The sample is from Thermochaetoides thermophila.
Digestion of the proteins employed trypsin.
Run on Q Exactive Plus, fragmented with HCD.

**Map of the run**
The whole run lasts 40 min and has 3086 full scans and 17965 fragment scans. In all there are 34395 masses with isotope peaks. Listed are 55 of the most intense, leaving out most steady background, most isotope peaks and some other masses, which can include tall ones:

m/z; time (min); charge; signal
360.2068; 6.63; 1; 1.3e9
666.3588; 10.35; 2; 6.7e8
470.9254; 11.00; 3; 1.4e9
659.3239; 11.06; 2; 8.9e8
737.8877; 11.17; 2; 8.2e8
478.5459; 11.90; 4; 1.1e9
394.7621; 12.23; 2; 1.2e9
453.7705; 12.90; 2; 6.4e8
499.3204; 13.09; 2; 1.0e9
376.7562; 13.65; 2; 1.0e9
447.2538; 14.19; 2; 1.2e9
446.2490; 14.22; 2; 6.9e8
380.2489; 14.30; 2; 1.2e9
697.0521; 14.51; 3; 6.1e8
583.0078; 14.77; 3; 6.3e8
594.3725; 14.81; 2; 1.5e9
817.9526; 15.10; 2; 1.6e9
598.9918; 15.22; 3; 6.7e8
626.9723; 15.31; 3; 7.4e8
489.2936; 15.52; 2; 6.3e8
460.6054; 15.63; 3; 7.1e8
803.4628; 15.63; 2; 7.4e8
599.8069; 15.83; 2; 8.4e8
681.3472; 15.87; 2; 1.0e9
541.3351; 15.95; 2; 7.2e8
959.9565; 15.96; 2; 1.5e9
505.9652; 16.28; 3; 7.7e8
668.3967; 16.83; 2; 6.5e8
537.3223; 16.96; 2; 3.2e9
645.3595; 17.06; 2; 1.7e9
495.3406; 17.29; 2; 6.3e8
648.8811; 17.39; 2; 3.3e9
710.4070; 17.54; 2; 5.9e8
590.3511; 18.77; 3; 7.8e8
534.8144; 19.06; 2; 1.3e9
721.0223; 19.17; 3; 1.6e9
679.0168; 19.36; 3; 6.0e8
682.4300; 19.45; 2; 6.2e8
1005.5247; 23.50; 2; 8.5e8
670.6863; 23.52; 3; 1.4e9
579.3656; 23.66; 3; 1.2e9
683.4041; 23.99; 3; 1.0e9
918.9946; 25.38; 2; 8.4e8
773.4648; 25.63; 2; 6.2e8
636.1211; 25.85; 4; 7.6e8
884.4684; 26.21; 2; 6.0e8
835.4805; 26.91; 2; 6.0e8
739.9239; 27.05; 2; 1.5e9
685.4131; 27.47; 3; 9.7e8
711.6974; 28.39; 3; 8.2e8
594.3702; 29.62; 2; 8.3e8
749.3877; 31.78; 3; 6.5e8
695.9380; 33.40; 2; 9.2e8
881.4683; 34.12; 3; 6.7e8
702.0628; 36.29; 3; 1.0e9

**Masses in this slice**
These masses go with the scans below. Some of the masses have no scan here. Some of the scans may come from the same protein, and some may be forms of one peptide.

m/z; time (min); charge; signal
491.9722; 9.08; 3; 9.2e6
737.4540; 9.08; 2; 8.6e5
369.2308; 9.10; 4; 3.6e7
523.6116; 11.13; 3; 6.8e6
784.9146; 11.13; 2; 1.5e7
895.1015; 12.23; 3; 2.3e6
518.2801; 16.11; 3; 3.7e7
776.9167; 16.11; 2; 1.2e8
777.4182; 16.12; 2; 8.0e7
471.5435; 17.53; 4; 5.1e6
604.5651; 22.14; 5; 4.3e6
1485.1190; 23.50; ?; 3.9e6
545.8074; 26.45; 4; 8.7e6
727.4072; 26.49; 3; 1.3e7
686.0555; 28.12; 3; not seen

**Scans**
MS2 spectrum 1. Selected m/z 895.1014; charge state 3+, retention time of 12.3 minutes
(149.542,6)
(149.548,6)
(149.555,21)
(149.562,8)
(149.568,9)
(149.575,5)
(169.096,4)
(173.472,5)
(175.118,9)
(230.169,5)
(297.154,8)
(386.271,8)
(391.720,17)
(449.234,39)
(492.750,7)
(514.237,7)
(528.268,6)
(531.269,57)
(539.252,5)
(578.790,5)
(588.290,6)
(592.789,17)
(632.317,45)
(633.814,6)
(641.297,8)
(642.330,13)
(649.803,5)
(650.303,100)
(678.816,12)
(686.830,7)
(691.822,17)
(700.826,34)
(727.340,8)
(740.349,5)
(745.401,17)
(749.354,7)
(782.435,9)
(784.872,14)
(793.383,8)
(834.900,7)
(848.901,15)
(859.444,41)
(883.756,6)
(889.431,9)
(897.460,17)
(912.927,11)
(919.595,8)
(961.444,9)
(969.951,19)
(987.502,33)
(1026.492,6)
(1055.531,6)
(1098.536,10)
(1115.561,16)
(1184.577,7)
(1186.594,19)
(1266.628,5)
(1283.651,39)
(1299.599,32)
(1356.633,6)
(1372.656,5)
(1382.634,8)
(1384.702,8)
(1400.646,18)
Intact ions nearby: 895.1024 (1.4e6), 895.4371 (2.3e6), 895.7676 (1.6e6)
Peak labels: y1 +R = 175.118 | y4 +PMQ = 531.269 | y5 +T = 632.317 | y6 +I = 745.401 | y7 +N = 859.444 | y8 +Q = 987.502 | y9 +Q = 1115.561 | y10 +A = 1186.594 | y11 +P = 1283.651 | y11(2+) = 642.330 | y12 +T = 1384.702 | b1 +(+229.16)-R = 386.271 | b5 = 782.435 | b5(2+) = 391.720 | b6 +D = 897.460 | b6(2+) = 449.234 | b7(2+) +S = 492.750 | b8 +A = 1055.531 | b8(2+) = 528.268 | b9 +E = 1184.577 | b9(2+) = 592.789 | b10 +D = 1299.599 | b10(2+) = 650.303 | b11 +T = 1400.646 | b11(2+) = 700.826 | b12(2+) +P = 749.354 | b13(2+) +A = 784.872 | b14(2+) +Q = 848.901 | b15(2+) +Q = 912.927 | b16(2+) +N = 969.951 | b17(2+) +I = 1026.492 | y9-17 = 1098.536 | y11-17 = 1266.628 | y11-17(2+) = 633.814 | b10-18(2+) = 641.297 | b11-18 = 1382.634 | b11-18(2+) = 691.822 | b12-18(2+) = 740.349 | b16-17(2+) = 961.444 | a11 = 1372.656 | precursor-17(3+) = 889.431 | int(PA) = 169.096 | int(PAQ) = 297.154 | int(PAQQN) = 539.252 | intact tag = 230.169
Peptide call: (+229.16)-RPSPDDSAEDTPAQQNITPMQR
Est. probability: 99%
Other contenders: n/a

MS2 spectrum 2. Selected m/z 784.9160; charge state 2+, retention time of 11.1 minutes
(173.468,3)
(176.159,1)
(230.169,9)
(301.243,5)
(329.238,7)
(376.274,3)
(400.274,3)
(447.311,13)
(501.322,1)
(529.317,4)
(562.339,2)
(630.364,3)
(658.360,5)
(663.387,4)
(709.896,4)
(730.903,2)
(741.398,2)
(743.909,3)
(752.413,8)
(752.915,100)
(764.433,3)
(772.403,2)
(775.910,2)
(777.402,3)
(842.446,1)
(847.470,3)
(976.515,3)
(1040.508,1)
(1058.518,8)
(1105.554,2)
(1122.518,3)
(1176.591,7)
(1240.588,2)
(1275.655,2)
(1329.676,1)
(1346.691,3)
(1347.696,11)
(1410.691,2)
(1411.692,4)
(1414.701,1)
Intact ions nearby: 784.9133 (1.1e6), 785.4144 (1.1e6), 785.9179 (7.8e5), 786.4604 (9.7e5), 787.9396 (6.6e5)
Peak labels: y1 +K(+229.16) = 376.274 | y2 +A = 447.311 | y3 +D = 562.339 | y4 +T = 663.387 | y5 +T = 764.433 | y7 +EM(+15.99) = 1040.508 | y9 +AE = 1240.588 | b1 +(+229.16)-V = 329.238 | b2 +A = 400.274 | b3 +E = 529.317 | b4 +E = 658.360 | b8 = 1122.518 | y6-64 = 847.470 | y7-64 = 976.515 | y8-64 = 1105.554 | y9-64 = 1176.591 | b5-64 = 741.398 | b6-64 = 842.446 | b8-64 = 1058.518 | a1 = 301.243 | a3 = 501.322 | a4 = 630.364 | precursor-64(2+) = 752.915 | precursor-18(2+) = 775.910 | intact tag = 230.169
Peptide call: (+229.16)-VAEEM(+15.99)TTDAK(+229.16)
Est. probability: 99%
Other contenders: n/a

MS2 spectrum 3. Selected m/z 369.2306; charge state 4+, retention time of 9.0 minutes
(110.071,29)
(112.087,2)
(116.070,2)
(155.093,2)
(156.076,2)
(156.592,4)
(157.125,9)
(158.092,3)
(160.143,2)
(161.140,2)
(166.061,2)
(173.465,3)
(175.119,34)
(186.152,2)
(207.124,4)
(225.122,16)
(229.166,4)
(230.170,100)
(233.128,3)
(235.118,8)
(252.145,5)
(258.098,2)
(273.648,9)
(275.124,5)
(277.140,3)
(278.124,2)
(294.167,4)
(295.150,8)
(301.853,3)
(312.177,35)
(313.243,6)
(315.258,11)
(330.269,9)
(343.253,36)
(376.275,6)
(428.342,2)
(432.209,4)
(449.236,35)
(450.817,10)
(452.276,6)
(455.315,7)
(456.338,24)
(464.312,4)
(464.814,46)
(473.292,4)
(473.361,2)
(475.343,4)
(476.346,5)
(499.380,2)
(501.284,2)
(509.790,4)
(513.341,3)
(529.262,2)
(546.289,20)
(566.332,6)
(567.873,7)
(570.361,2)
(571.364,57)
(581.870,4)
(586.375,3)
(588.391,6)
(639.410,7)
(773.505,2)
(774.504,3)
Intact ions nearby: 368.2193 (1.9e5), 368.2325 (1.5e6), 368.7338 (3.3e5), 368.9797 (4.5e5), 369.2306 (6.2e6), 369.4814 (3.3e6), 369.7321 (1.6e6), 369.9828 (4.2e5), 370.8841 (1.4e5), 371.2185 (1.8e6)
Peak labels: y1 +R = 175.119 | y2 +H = 312.177 | y2(2+) = 156.592 | y3 +H = 449.236 | y3(2+) = 225.122 | y4 +P = 546.289 | y4(2+) = 273.648 | y5(2+) +K(+229.16) = 452.276 | y5(3+) = 301.853 | y6(2+) +D = 509.790 | y7(2+) +L = 566.332 | b1 +(+229.16)-I = 343.253 | b2 +L = 456.338 | b3 +D = 571.364 | b4(2+) +K(+229.16) = 464.814 | b5(2+) +P = 513.341 | b6(2+) +H = 581.870 | y1-17 = 158.092 | y2-18 = 294.167 | y2-17 = 295.150 | y3-17 = 432.209 | y4-17 = 529.262 | a1 = 315.258 | a2 = 428.342 | int(PH-28) = 207.124 | int(PH) = 235.118 | int(HH) = 275.124 | int(K(+229.16)P) = 455.315 | int(DK(+229.16)) = 473.292 | int(LDK(+229.16)) = 586.375 | immonium H = 110.071 | immonium R-17 = 112.087 | intact tag = 230.170
Peptide call: (+229.16)-ILDK(+229.16)PHHR
Est. probability: 99%
Other contenders: n/a

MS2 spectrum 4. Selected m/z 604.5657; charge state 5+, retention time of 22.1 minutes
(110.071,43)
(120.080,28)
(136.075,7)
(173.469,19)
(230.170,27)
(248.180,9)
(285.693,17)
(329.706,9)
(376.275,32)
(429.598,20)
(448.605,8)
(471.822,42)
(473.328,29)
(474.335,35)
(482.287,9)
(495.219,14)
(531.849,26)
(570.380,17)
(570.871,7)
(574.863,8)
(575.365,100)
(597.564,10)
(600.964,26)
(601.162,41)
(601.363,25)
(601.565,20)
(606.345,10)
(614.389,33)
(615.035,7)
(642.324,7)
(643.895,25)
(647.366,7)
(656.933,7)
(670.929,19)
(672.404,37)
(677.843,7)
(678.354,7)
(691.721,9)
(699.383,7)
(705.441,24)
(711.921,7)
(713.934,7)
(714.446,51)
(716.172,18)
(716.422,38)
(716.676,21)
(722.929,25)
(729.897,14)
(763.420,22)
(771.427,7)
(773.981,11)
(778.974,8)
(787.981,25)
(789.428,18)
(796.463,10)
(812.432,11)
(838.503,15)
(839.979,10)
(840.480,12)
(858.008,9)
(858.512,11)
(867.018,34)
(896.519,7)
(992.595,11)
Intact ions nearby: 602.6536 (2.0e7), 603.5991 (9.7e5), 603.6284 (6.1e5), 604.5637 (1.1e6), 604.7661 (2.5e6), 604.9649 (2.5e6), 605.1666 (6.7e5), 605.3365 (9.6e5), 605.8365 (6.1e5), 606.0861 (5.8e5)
Peak labels: y1 +K(+229.16) = 376.275 | y4(2+) +TLK(+229.16) = 474.335 | y5(2+) +D = 531.849 | y6(2+) +S = 575.365 | y7(2+) +H = 643.895 | y7(3+) = 429.598 | y8(2+) +G = 672.404 | y8(3+) = 448.605 | y9(2+) +T = 722.929 | y9(3+) = 482.287 | y10(2+) +F = 796.463 | y11(2+) +S = 839.979 | y12(2+) +L = 896.519 | b4(2+) = 471.822 | b6(2+) +PT = 570.871 | b7(2+) +S = 614.389 | b8(2+) +L = 670.929 | b9(2+) +S = 714.446 | b10(2+) +F = 787.981 | b11(2+) +T = 838.503 | b12(2+) +G = 867.018 | b9-18(2+) = 705.441 | b10-18(2+) = 778.974 | b12-18(2+) = 858.008 | precursor-18(5+) = 600.964 | precursor-17(5+) = 601.162 | immonium H = 110.071 | immonium F = 120.080 | intact tag = 230.170 | precursor-17(5+) isotope = 601.363 | precursor-17(5+) 2nd isotope = 601.565 | y11(2+) isotope = 840.480 | b12-18(2+) isotope = 858.512
Peptide call: (+229.16)-LELK(+229.16)PTSLSFTGHSDTLK(+229.16)K(+229.16)
Est. probability: 99%
Other contenders: n/a

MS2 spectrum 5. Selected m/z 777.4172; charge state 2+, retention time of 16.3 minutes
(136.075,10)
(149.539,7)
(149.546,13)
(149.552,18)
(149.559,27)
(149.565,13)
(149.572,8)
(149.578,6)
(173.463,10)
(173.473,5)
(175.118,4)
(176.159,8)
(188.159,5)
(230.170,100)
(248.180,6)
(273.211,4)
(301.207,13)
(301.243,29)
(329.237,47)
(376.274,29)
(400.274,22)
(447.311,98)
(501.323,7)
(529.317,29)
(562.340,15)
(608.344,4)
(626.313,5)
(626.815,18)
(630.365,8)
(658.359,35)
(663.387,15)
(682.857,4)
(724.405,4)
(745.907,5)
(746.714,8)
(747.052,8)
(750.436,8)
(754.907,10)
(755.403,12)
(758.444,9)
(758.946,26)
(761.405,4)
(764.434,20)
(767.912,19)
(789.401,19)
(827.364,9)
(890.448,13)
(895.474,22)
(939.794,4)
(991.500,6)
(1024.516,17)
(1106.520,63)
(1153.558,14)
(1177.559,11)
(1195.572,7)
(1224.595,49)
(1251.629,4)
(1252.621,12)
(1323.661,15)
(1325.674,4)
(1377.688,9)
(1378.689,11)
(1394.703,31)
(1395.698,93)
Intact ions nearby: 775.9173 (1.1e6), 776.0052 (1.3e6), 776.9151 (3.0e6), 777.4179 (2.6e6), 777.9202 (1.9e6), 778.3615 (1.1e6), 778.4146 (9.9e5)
Peak labels: y1 +K(+229.16) = 376.274 | y2 +A = 447.311 | y3 +D = 562.340 | y4 +T = 663.387 | y5 +T = 764.434 | y6 +M = 895.474 | y7 +E = 1024.516 | y8 +E = 1153.558 | y9 +A = 1224.595 | b1 +(+229.16)-V = 329.237 | b2 +A = 400.274 | b3 +E = 529.317 | b4 +E = 658.359 | b5 +M = 789.401 | b6 +T = 890.448 | b7 +T = 991.500 | b8 +D = 1106.520 | b9 +A = 1177.559 | a1 = 301.243 | a3 = 501.323 | a4 = 630.365 | a5 = 761.405 | precursor-18(2+) = 767.912 | intact tag = 230.170
Peptide call: (+229.16)-VAEEMTTDAK(+229.16) isolated at M+1
Est. probability: 99%
Other contenders: n/a

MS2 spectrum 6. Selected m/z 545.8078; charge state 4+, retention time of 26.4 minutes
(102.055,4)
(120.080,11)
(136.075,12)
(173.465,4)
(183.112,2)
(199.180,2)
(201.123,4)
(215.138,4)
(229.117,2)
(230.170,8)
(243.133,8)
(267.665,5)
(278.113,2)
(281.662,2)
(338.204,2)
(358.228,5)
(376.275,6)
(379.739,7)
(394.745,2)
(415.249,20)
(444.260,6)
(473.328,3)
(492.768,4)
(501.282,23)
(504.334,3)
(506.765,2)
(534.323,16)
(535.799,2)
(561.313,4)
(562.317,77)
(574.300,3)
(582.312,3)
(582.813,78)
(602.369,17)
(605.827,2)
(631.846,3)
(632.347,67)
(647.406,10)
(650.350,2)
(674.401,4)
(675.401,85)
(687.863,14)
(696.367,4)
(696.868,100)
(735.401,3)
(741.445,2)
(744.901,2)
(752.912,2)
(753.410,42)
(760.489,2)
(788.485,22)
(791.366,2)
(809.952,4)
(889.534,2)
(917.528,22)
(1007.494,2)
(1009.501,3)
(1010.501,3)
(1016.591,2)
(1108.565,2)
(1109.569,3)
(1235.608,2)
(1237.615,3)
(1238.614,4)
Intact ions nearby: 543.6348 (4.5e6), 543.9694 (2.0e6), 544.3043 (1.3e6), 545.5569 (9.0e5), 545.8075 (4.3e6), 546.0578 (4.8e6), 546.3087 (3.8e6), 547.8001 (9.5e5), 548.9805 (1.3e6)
Peak labels: y1 +K(+229.16) = 376.275 | y3 +PE = 602.369 | y4(2+) +R = 379.739 | y5(2+) +E = 444.260 | y6(2+) +N = 501.282 | y7(2+) +Y = 582.813 | y8(2+) +V = 632.347 | y9(2+) +E = 696.868 | y10(2+) +L = 753.410 | y11(2+) +L = 809.952 | b1 +(+229.16)-Q = 358.228 | b2 +G = 415.249 | b3 +F = 562.317 | b4 +L = 675.401 | b5 +L = 788.485 | b6 +E = 917.528 | b7 +V = 1016.591 | y4-17 = 741.445 | y6-17(2+) = 492.768 | y7-17(2+) = 574.300 | y9-18(2+) = 687.863 | y10-17(2+) = 744.901 | a3 = 534.323 | a4 = 647.406 | a5 = 760.489 | a6 = 889.534 | int(EV-28) = 201.123 | int(LE-28) = 215.138 | int(EV) = 229.117 | int(LE) = 243.133 | int(YN) = 278.113 | immonium E = 102.055 | immonium F = 120.080 | immonium Y = 136.075 | intact tag = 230.170
Peptide call: (+229.16)-QGFLLEVYNERPEK(+229.16)
Est. probability: 99%
Other contenders: n/a

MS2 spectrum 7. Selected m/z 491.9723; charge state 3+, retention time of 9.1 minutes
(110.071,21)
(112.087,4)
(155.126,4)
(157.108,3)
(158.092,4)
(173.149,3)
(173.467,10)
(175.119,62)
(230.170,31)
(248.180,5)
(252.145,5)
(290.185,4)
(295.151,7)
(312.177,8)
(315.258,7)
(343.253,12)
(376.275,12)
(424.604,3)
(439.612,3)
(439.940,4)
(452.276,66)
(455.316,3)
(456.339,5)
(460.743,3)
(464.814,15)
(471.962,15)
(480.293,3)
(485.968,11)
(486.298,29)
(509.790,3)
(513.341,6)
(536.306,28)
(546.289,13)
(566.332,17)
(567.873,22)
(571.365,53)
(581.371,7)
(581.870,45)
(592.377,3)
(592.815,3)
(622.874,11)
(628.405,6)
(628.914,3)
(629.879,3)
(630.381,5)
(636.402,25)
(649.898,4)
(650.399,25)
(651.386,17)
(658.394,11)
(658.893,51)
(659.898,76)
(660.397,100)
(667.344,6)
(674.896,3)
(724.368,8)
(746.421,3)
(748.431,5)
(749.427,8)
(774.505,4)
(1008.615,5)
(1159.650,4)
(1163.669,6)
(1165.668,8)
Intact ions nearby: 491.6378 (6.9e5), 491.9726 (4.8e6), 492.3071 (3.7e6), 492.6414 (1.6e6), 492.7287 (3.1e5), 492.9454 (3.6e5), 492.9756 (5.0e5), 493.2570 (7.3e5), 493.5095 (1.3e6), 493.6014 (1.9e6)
The same neutral mass as scan 3, at another charge and at about the same time. Shared peaks include scan 3's b5(2+), b6(2+), y1, y2, y4, y5(2+), y6(2+) and y7(2+).
Peak labels: y1 +R = 175.119 | y2 +H = 312.177 | y4 +PH = 546.289 | y5(2+) +K(+229.16) = 452.276 | y6(2+) +D = 509.790 | y7(2+) +L = 566.332 | b1 +(+229.16)-I = 343.253 | b2 +L = 456.339 | b3 +D = 571.365 | b4(2+) +K(+229.16) = 464.814 | b5(2+) +P = 513.341 | b6(2+) +H = 581.870 | b7(2+) +H = 650.399 | y1-18 = 157.108 | y1-17 = 158.092 | y2-17 = 295.151 | a1 = 315.258 | precursor-18(3+) = 485.968 | precursor-17(3+) = 486.298 | int(K(+229.16)P) = 455.316 | int(K(+229.16)PH) = 592.377 | immonium H = 110.071 | immonium R-17 = 112.087 | intact tag = 230.170
Peptide call: (+229.16)-ILDK(+229.16)PHHR
Est. probability: 99%
Other contenders: n/a

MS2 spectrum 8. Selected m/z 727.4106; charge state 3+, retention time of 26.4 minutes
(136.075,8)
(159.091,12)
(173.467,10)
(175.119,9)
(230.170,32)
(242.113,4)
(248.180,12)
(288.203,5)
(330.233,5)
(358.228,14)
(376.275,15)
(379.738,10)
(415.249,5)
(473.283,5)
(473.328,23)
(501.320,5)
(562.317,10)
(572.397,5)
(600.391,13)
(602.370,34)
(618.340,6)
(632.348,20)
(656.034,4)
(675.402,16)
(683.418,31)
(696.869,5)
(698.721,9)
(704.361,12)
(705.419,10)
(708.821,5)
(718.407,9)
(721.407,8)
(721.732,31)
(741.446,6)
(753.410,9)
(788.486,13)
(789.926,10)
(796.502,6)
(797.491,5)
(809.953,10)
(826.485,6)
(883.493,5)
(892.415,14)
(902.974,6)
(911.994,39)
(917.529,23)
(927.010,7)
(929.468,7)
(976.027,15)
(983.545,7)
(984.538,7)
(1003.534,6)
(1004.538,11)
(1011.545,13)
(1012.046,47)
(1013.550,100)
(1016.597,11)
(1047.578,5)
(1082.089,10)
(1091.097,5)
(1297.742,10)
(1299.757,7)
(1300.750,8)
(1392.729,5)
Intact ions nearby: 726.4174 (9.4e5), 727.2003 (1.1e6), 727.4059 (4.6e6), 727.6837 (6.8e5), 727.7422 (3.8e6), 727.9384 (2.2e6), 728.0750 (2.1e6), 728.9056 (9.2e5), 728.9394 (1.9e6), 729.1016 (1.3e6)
The same neutral mass as scan 6, at another charge and at about the same time. Recurring here: scan 6's b7, y1, y3, y4(2+), y8(2+), y9(2+), y10(2+) and y11(2+).
Peak labels: y1 +K(+229.16) = 376.275 | y3 +PE = 602.370 | y4(2+) +R = 379.738 | y8(2+) = 632.348 | y9 +E = 1392.729 | y9(2+) = 696.869 | y10(2+) +L = 753.410 | y11(2+) +L = 809.953 | y12(2+) +F = 883.493 | y13(2+) +G = 911.994 | b1 +(+229.16)-Q = 358.228 | b2 +G = 415.249 | b3 +F = 562.317 | b4 +L = 675.402 | b5 +L = 788.486 | b6 +E = 917.529 | b7 +V = 1016.597 | b11(2+) = 789.926 | b13(2+) +PE = 902.974 | y4-17 = 741.446 | y6-18 = 983.545 | y6-17 = 984.538 | a1 = 330.233 | precursor-18(3+) = 721.407 | precursor-17(3+) = 721.732 | immonium Y = 136.075 | intact tag = 230.170
Peptide call: (+229.16)-QGFLLEVYNERPEK(+229.16)
Est. probability: 99%
Other contenders: n/a

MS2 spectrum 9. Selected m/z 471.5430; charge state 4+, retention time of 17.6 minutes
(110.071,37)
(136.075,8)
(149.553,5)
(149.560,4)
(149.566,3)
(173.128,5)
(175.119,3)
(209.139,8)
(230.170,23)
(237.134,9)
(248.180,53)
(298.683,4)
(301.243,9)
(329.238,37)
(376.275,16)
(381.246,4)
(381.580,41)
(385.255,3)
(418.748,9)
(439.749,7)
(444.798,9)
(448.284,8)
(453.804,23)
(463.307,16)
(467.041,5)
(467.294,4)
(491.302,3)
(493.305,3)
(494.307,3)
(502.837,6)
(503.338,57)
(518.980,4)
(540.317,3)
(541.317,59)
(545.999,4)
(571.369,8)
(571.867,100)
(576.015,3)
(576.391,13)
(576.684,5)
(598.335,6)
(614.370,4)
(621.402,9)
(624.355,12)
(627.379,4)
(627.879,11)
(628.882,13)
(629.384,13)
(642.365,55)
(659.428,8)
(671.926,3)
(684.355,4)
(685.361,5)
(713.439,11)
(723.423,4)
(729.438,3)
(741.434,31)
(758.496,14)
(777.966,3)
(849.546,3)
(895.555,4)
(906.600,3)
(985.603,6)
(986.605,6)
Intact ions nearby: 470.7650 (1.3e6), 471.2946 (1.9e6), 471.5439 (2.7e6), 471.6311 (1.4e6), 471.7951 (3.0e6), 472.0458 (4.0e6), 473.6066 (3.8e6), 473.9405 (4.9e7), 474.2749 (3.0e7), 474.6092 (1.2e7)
Peak labels: y1 +K(+229.16) = 376.275 | y7(2+) = 671.926 | y7(3+) = 448.284 | y8(2+) +D = 729.438 | y9(2+) +P = 777.966 | y9(3+) = 518.980 | b1 +(+229.16)-V = 329.238 | b3 +PD = 541.317 | a1 = 301.243 | precursor-18(4+) = 467.041 | intact tag = 230.170 | precursor-18(4+) isotope = 467.294
Peptide call: (+229.16)-VPDVPK(+229.16)E(+57.02)NLK(+229.16)
Est. probability: 30%
Other contenders: another sequence or form [70%]

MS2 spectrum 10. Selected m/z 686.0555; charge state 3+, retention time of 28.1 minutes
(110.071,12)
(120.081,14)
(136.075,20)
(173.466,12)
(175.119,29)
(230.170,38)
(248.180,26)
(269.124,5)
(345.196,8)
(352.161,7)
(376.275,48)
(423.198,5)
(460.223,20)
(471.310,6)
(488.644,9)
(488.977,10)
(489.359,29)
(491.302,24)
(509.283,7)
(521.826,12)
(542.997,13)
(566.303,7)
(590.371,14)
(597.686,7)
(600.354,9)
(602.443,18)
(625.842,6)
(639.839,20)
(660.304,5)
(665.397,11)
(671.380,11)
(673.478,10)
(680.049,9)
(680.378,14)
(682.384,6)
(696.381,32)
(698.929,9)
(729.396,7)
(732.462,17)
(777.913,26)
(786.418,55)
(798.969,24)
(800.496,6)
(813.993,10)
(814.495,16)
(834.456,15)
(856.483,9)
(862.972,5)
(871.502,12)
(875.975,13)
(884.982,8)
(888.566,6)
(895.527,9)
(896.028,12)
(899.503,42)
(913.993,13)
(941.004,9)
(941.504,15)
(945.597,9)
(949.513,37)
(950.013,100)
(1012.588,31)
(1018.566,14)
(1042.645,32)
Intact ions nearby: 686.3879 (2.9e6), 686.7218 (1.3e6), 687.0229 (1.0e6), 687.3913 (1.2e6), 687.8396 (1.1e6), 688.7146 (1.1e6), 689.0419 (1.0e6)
Peak labels: y1 +R = 175.119 | y5 = 665.397 | y9(2+) = 698.929 | y11(2+) +AE = 798.969 | y12(2+) +D = 856.483 | b1 +(+229.16)-D = 345.196 | b2 +D = 460.223 | b4 +AE = 660.304 | b5(2+) +K(+229.16) = 509.283 | b6(2+) +N = 566.303 | b7(2+) +F = 639.839 | b8(2+) +I = 696.381 | b9(2+) +Y = 777.913 | b10(2+) +L = 834.456 | b11(2+) +T = 884.982 | b11-18(2+) = 875.975 | precursor-18(3+) = 680.049 | precursor-17(3+) = 680.378 | int(K(+229.16)NFI) = 732.462 | immonium F = 120.081 | immonium Y = 136.075 | intact tag = 230.170
Peptide call: (+229.16)-DDAEK(+229.16)NFIYLTIR
Est. probability: 99%
Other contenders: n/a
Probably mixed in: (+229.16)-AAVEEGILPGGGTALIK(+229.16) (3+), giving y1 = 376.275 | b3 = 471.310 | y2 = 489.359 | b4 = 600.354 | y3 = 602.443 | y4 = 673.478 | b5 = 729.396 | b6 = 786.418 | y7 = 888.566 | b7 = 899.503 | y8 = 945.597 | b8 = 1012.588 | y9 = 1042.645

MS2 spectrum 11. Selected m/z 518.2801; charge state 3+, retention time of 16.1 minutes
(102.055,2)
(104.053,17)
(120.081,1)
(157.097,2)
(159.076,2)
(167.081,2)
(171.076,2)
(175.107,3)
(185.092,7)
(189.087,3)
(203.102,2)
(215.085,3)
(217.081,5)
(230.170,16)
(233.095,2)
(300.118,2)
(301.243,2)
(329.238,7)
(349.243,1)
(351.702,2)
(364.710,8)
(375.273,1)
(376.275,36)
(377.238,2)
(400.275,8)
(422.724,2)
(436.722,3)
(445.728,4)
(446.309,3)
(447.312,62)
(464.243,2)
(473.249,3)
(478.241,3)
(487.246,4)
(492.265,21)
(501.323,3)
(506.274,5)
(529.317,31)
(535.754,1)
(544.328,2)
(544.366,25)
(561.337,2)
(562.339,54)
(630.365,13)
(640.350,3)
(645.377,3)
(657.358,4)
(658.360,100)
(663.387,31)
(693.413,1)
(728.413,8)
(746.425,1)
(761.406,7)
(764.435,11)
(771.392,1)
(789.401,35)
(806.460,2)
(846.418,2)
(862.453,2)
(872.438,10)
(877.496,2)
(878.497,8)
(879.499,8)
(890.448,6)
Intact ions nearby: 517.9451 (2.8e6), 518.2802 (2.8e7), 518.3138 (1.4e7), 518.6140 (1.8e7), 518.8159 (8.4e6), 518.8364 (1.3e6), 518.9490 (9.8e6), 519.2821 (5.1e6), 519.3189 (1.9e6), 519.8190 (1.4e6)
Relative to scan 2, this peptide measures about 16.00 Da lighter. Shared peaks include that scan's b2, b3, b4, y1, y2, y3, y4 and y5.
Peak labels: y1 +K(+229.16) = 376.275 | y2 +A = 447.312 | y3 +D = 562.339 | y4 +T = 663.387 | y5 +T = 764.435 | b1 +(+229.16)-V = 329.238 | b2 +A = 400.275 | b3 +E = 529.317 | b4 +E = 658.360 | b5 +M = 789.401 | b6 +T = 890.448 | y3-18 = 544.328 | y4-18 = 645.377 | y5-18 = 746.425 | b4-18 = 640.350 | b5-18 = 771.392 | b6-18 = 872.438 | a1 = 301.243 | a3 = 501.323 | a4 = 630.365 | a5 = 761.406 | a6 = 862.453 | int(TT-28) = 175.107 | int(TT-18) = 185.092 | int(TD-28) = 189.087 | int(TT) = 203.102 | int(MT-18) = 215.085 | int(TD) = 217.081 | int(MT) = 233.095 | immonium E = 102.055 | immonium M = 104.053 | intact tag = 230.170
Peptide call: (+229.16)-VAEEMTTDAK(+229.16)
Est. probability: 99%
Other contenders: n/a

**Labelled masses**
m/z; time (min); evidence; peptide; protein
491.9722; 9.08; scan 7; (+229.16)-ILDK(+229.16)PHHR; glutamine--tRNA ligase (G0S470)
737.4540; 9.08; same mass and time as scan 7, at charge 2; (+229.16)-ILDK(+229.16)PHHR; glutamine--tRNA ligase (G0S470)
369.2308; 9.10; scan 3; (+229.16)-ILDK(+229.16)PHHR; glutamine--tRNA ligase (G0S470)
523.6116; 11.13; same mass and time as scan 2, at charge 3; (+229.16)-VAEEM(+15.99)TTDAK(+229.16); Putative Co-chaperone protein (G0RY65)
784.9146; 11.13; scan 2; (+229.16)-VAEEM(+15.99)TTDAK(+229.16); Putative Co-chaperone protein (G0RY65)
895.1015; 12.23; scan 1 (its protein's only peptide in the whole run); (+229.16)-RPSPDDSAEDTPAQQNITPMQR; Mediator complex subunit 15 KIX domain-containing protein (G0SHL5) (rests on one peptide)
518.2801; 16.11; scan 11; (+229.16)-VAEEMTTDAK(+229.16); Putative Co-chaperone protein (G0RY65)
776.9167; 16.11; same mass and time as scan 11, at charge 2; (+229.16)-VAEEMTTDAK(+229.16); Putative Co-chaperone protein (G0RY65)
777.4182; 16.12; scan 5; (+229.16)-VAEEMTTDAK(+229.16) isolated at M+1; Putative Co-chaperone protein (G0RY65)
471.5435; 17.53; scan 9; (+229.16)-VPDVPK(+229.16)E(+57.02)NLK(+229.16) (only a guess); Putative Co-chaperone protein (G0RY65), if the peptide is right
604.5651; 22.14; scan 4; (+229.16)-LELK(+229.16)PTSLSFTGHSDTLK(+229.16)K(+229.16); Putative Co-chaperone protein (G0RY65)
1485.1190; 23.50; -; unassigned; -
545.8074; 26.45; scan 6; (+229.16)-QGFLLEVYNERPEK(+229.16); glutamine--tRNA ligase (G0S470)
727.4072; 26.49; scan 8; (+229.16)-QGFLLEVYNERPEK(+229.16); glutamine--tRNA ligase (G0S470)
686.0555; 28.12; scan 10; (+229.16)-DDAEK(+229.16)NFIYLTIR; Putative Co-chaperone protein (G0RY65)

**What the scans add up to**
- Scans 2, 4, 5, 10 and 11: 3 peptides of Putative Co-chaperone protein (CTHT_0005590, G0RY65, Chaetomium thermophilum). These scans cover residues 19-31, 42-60 and 195-204 of its 209 residues. Scan 9 may belong here too.
- Scans 3, 6, 7 and 8: 2 peptides of glutamine--tRNA ligase (CTHT_0030930, G0S470, Chaetomium thermophilum). These scans cover residues 98-111 and 280-287 of its 655 residues.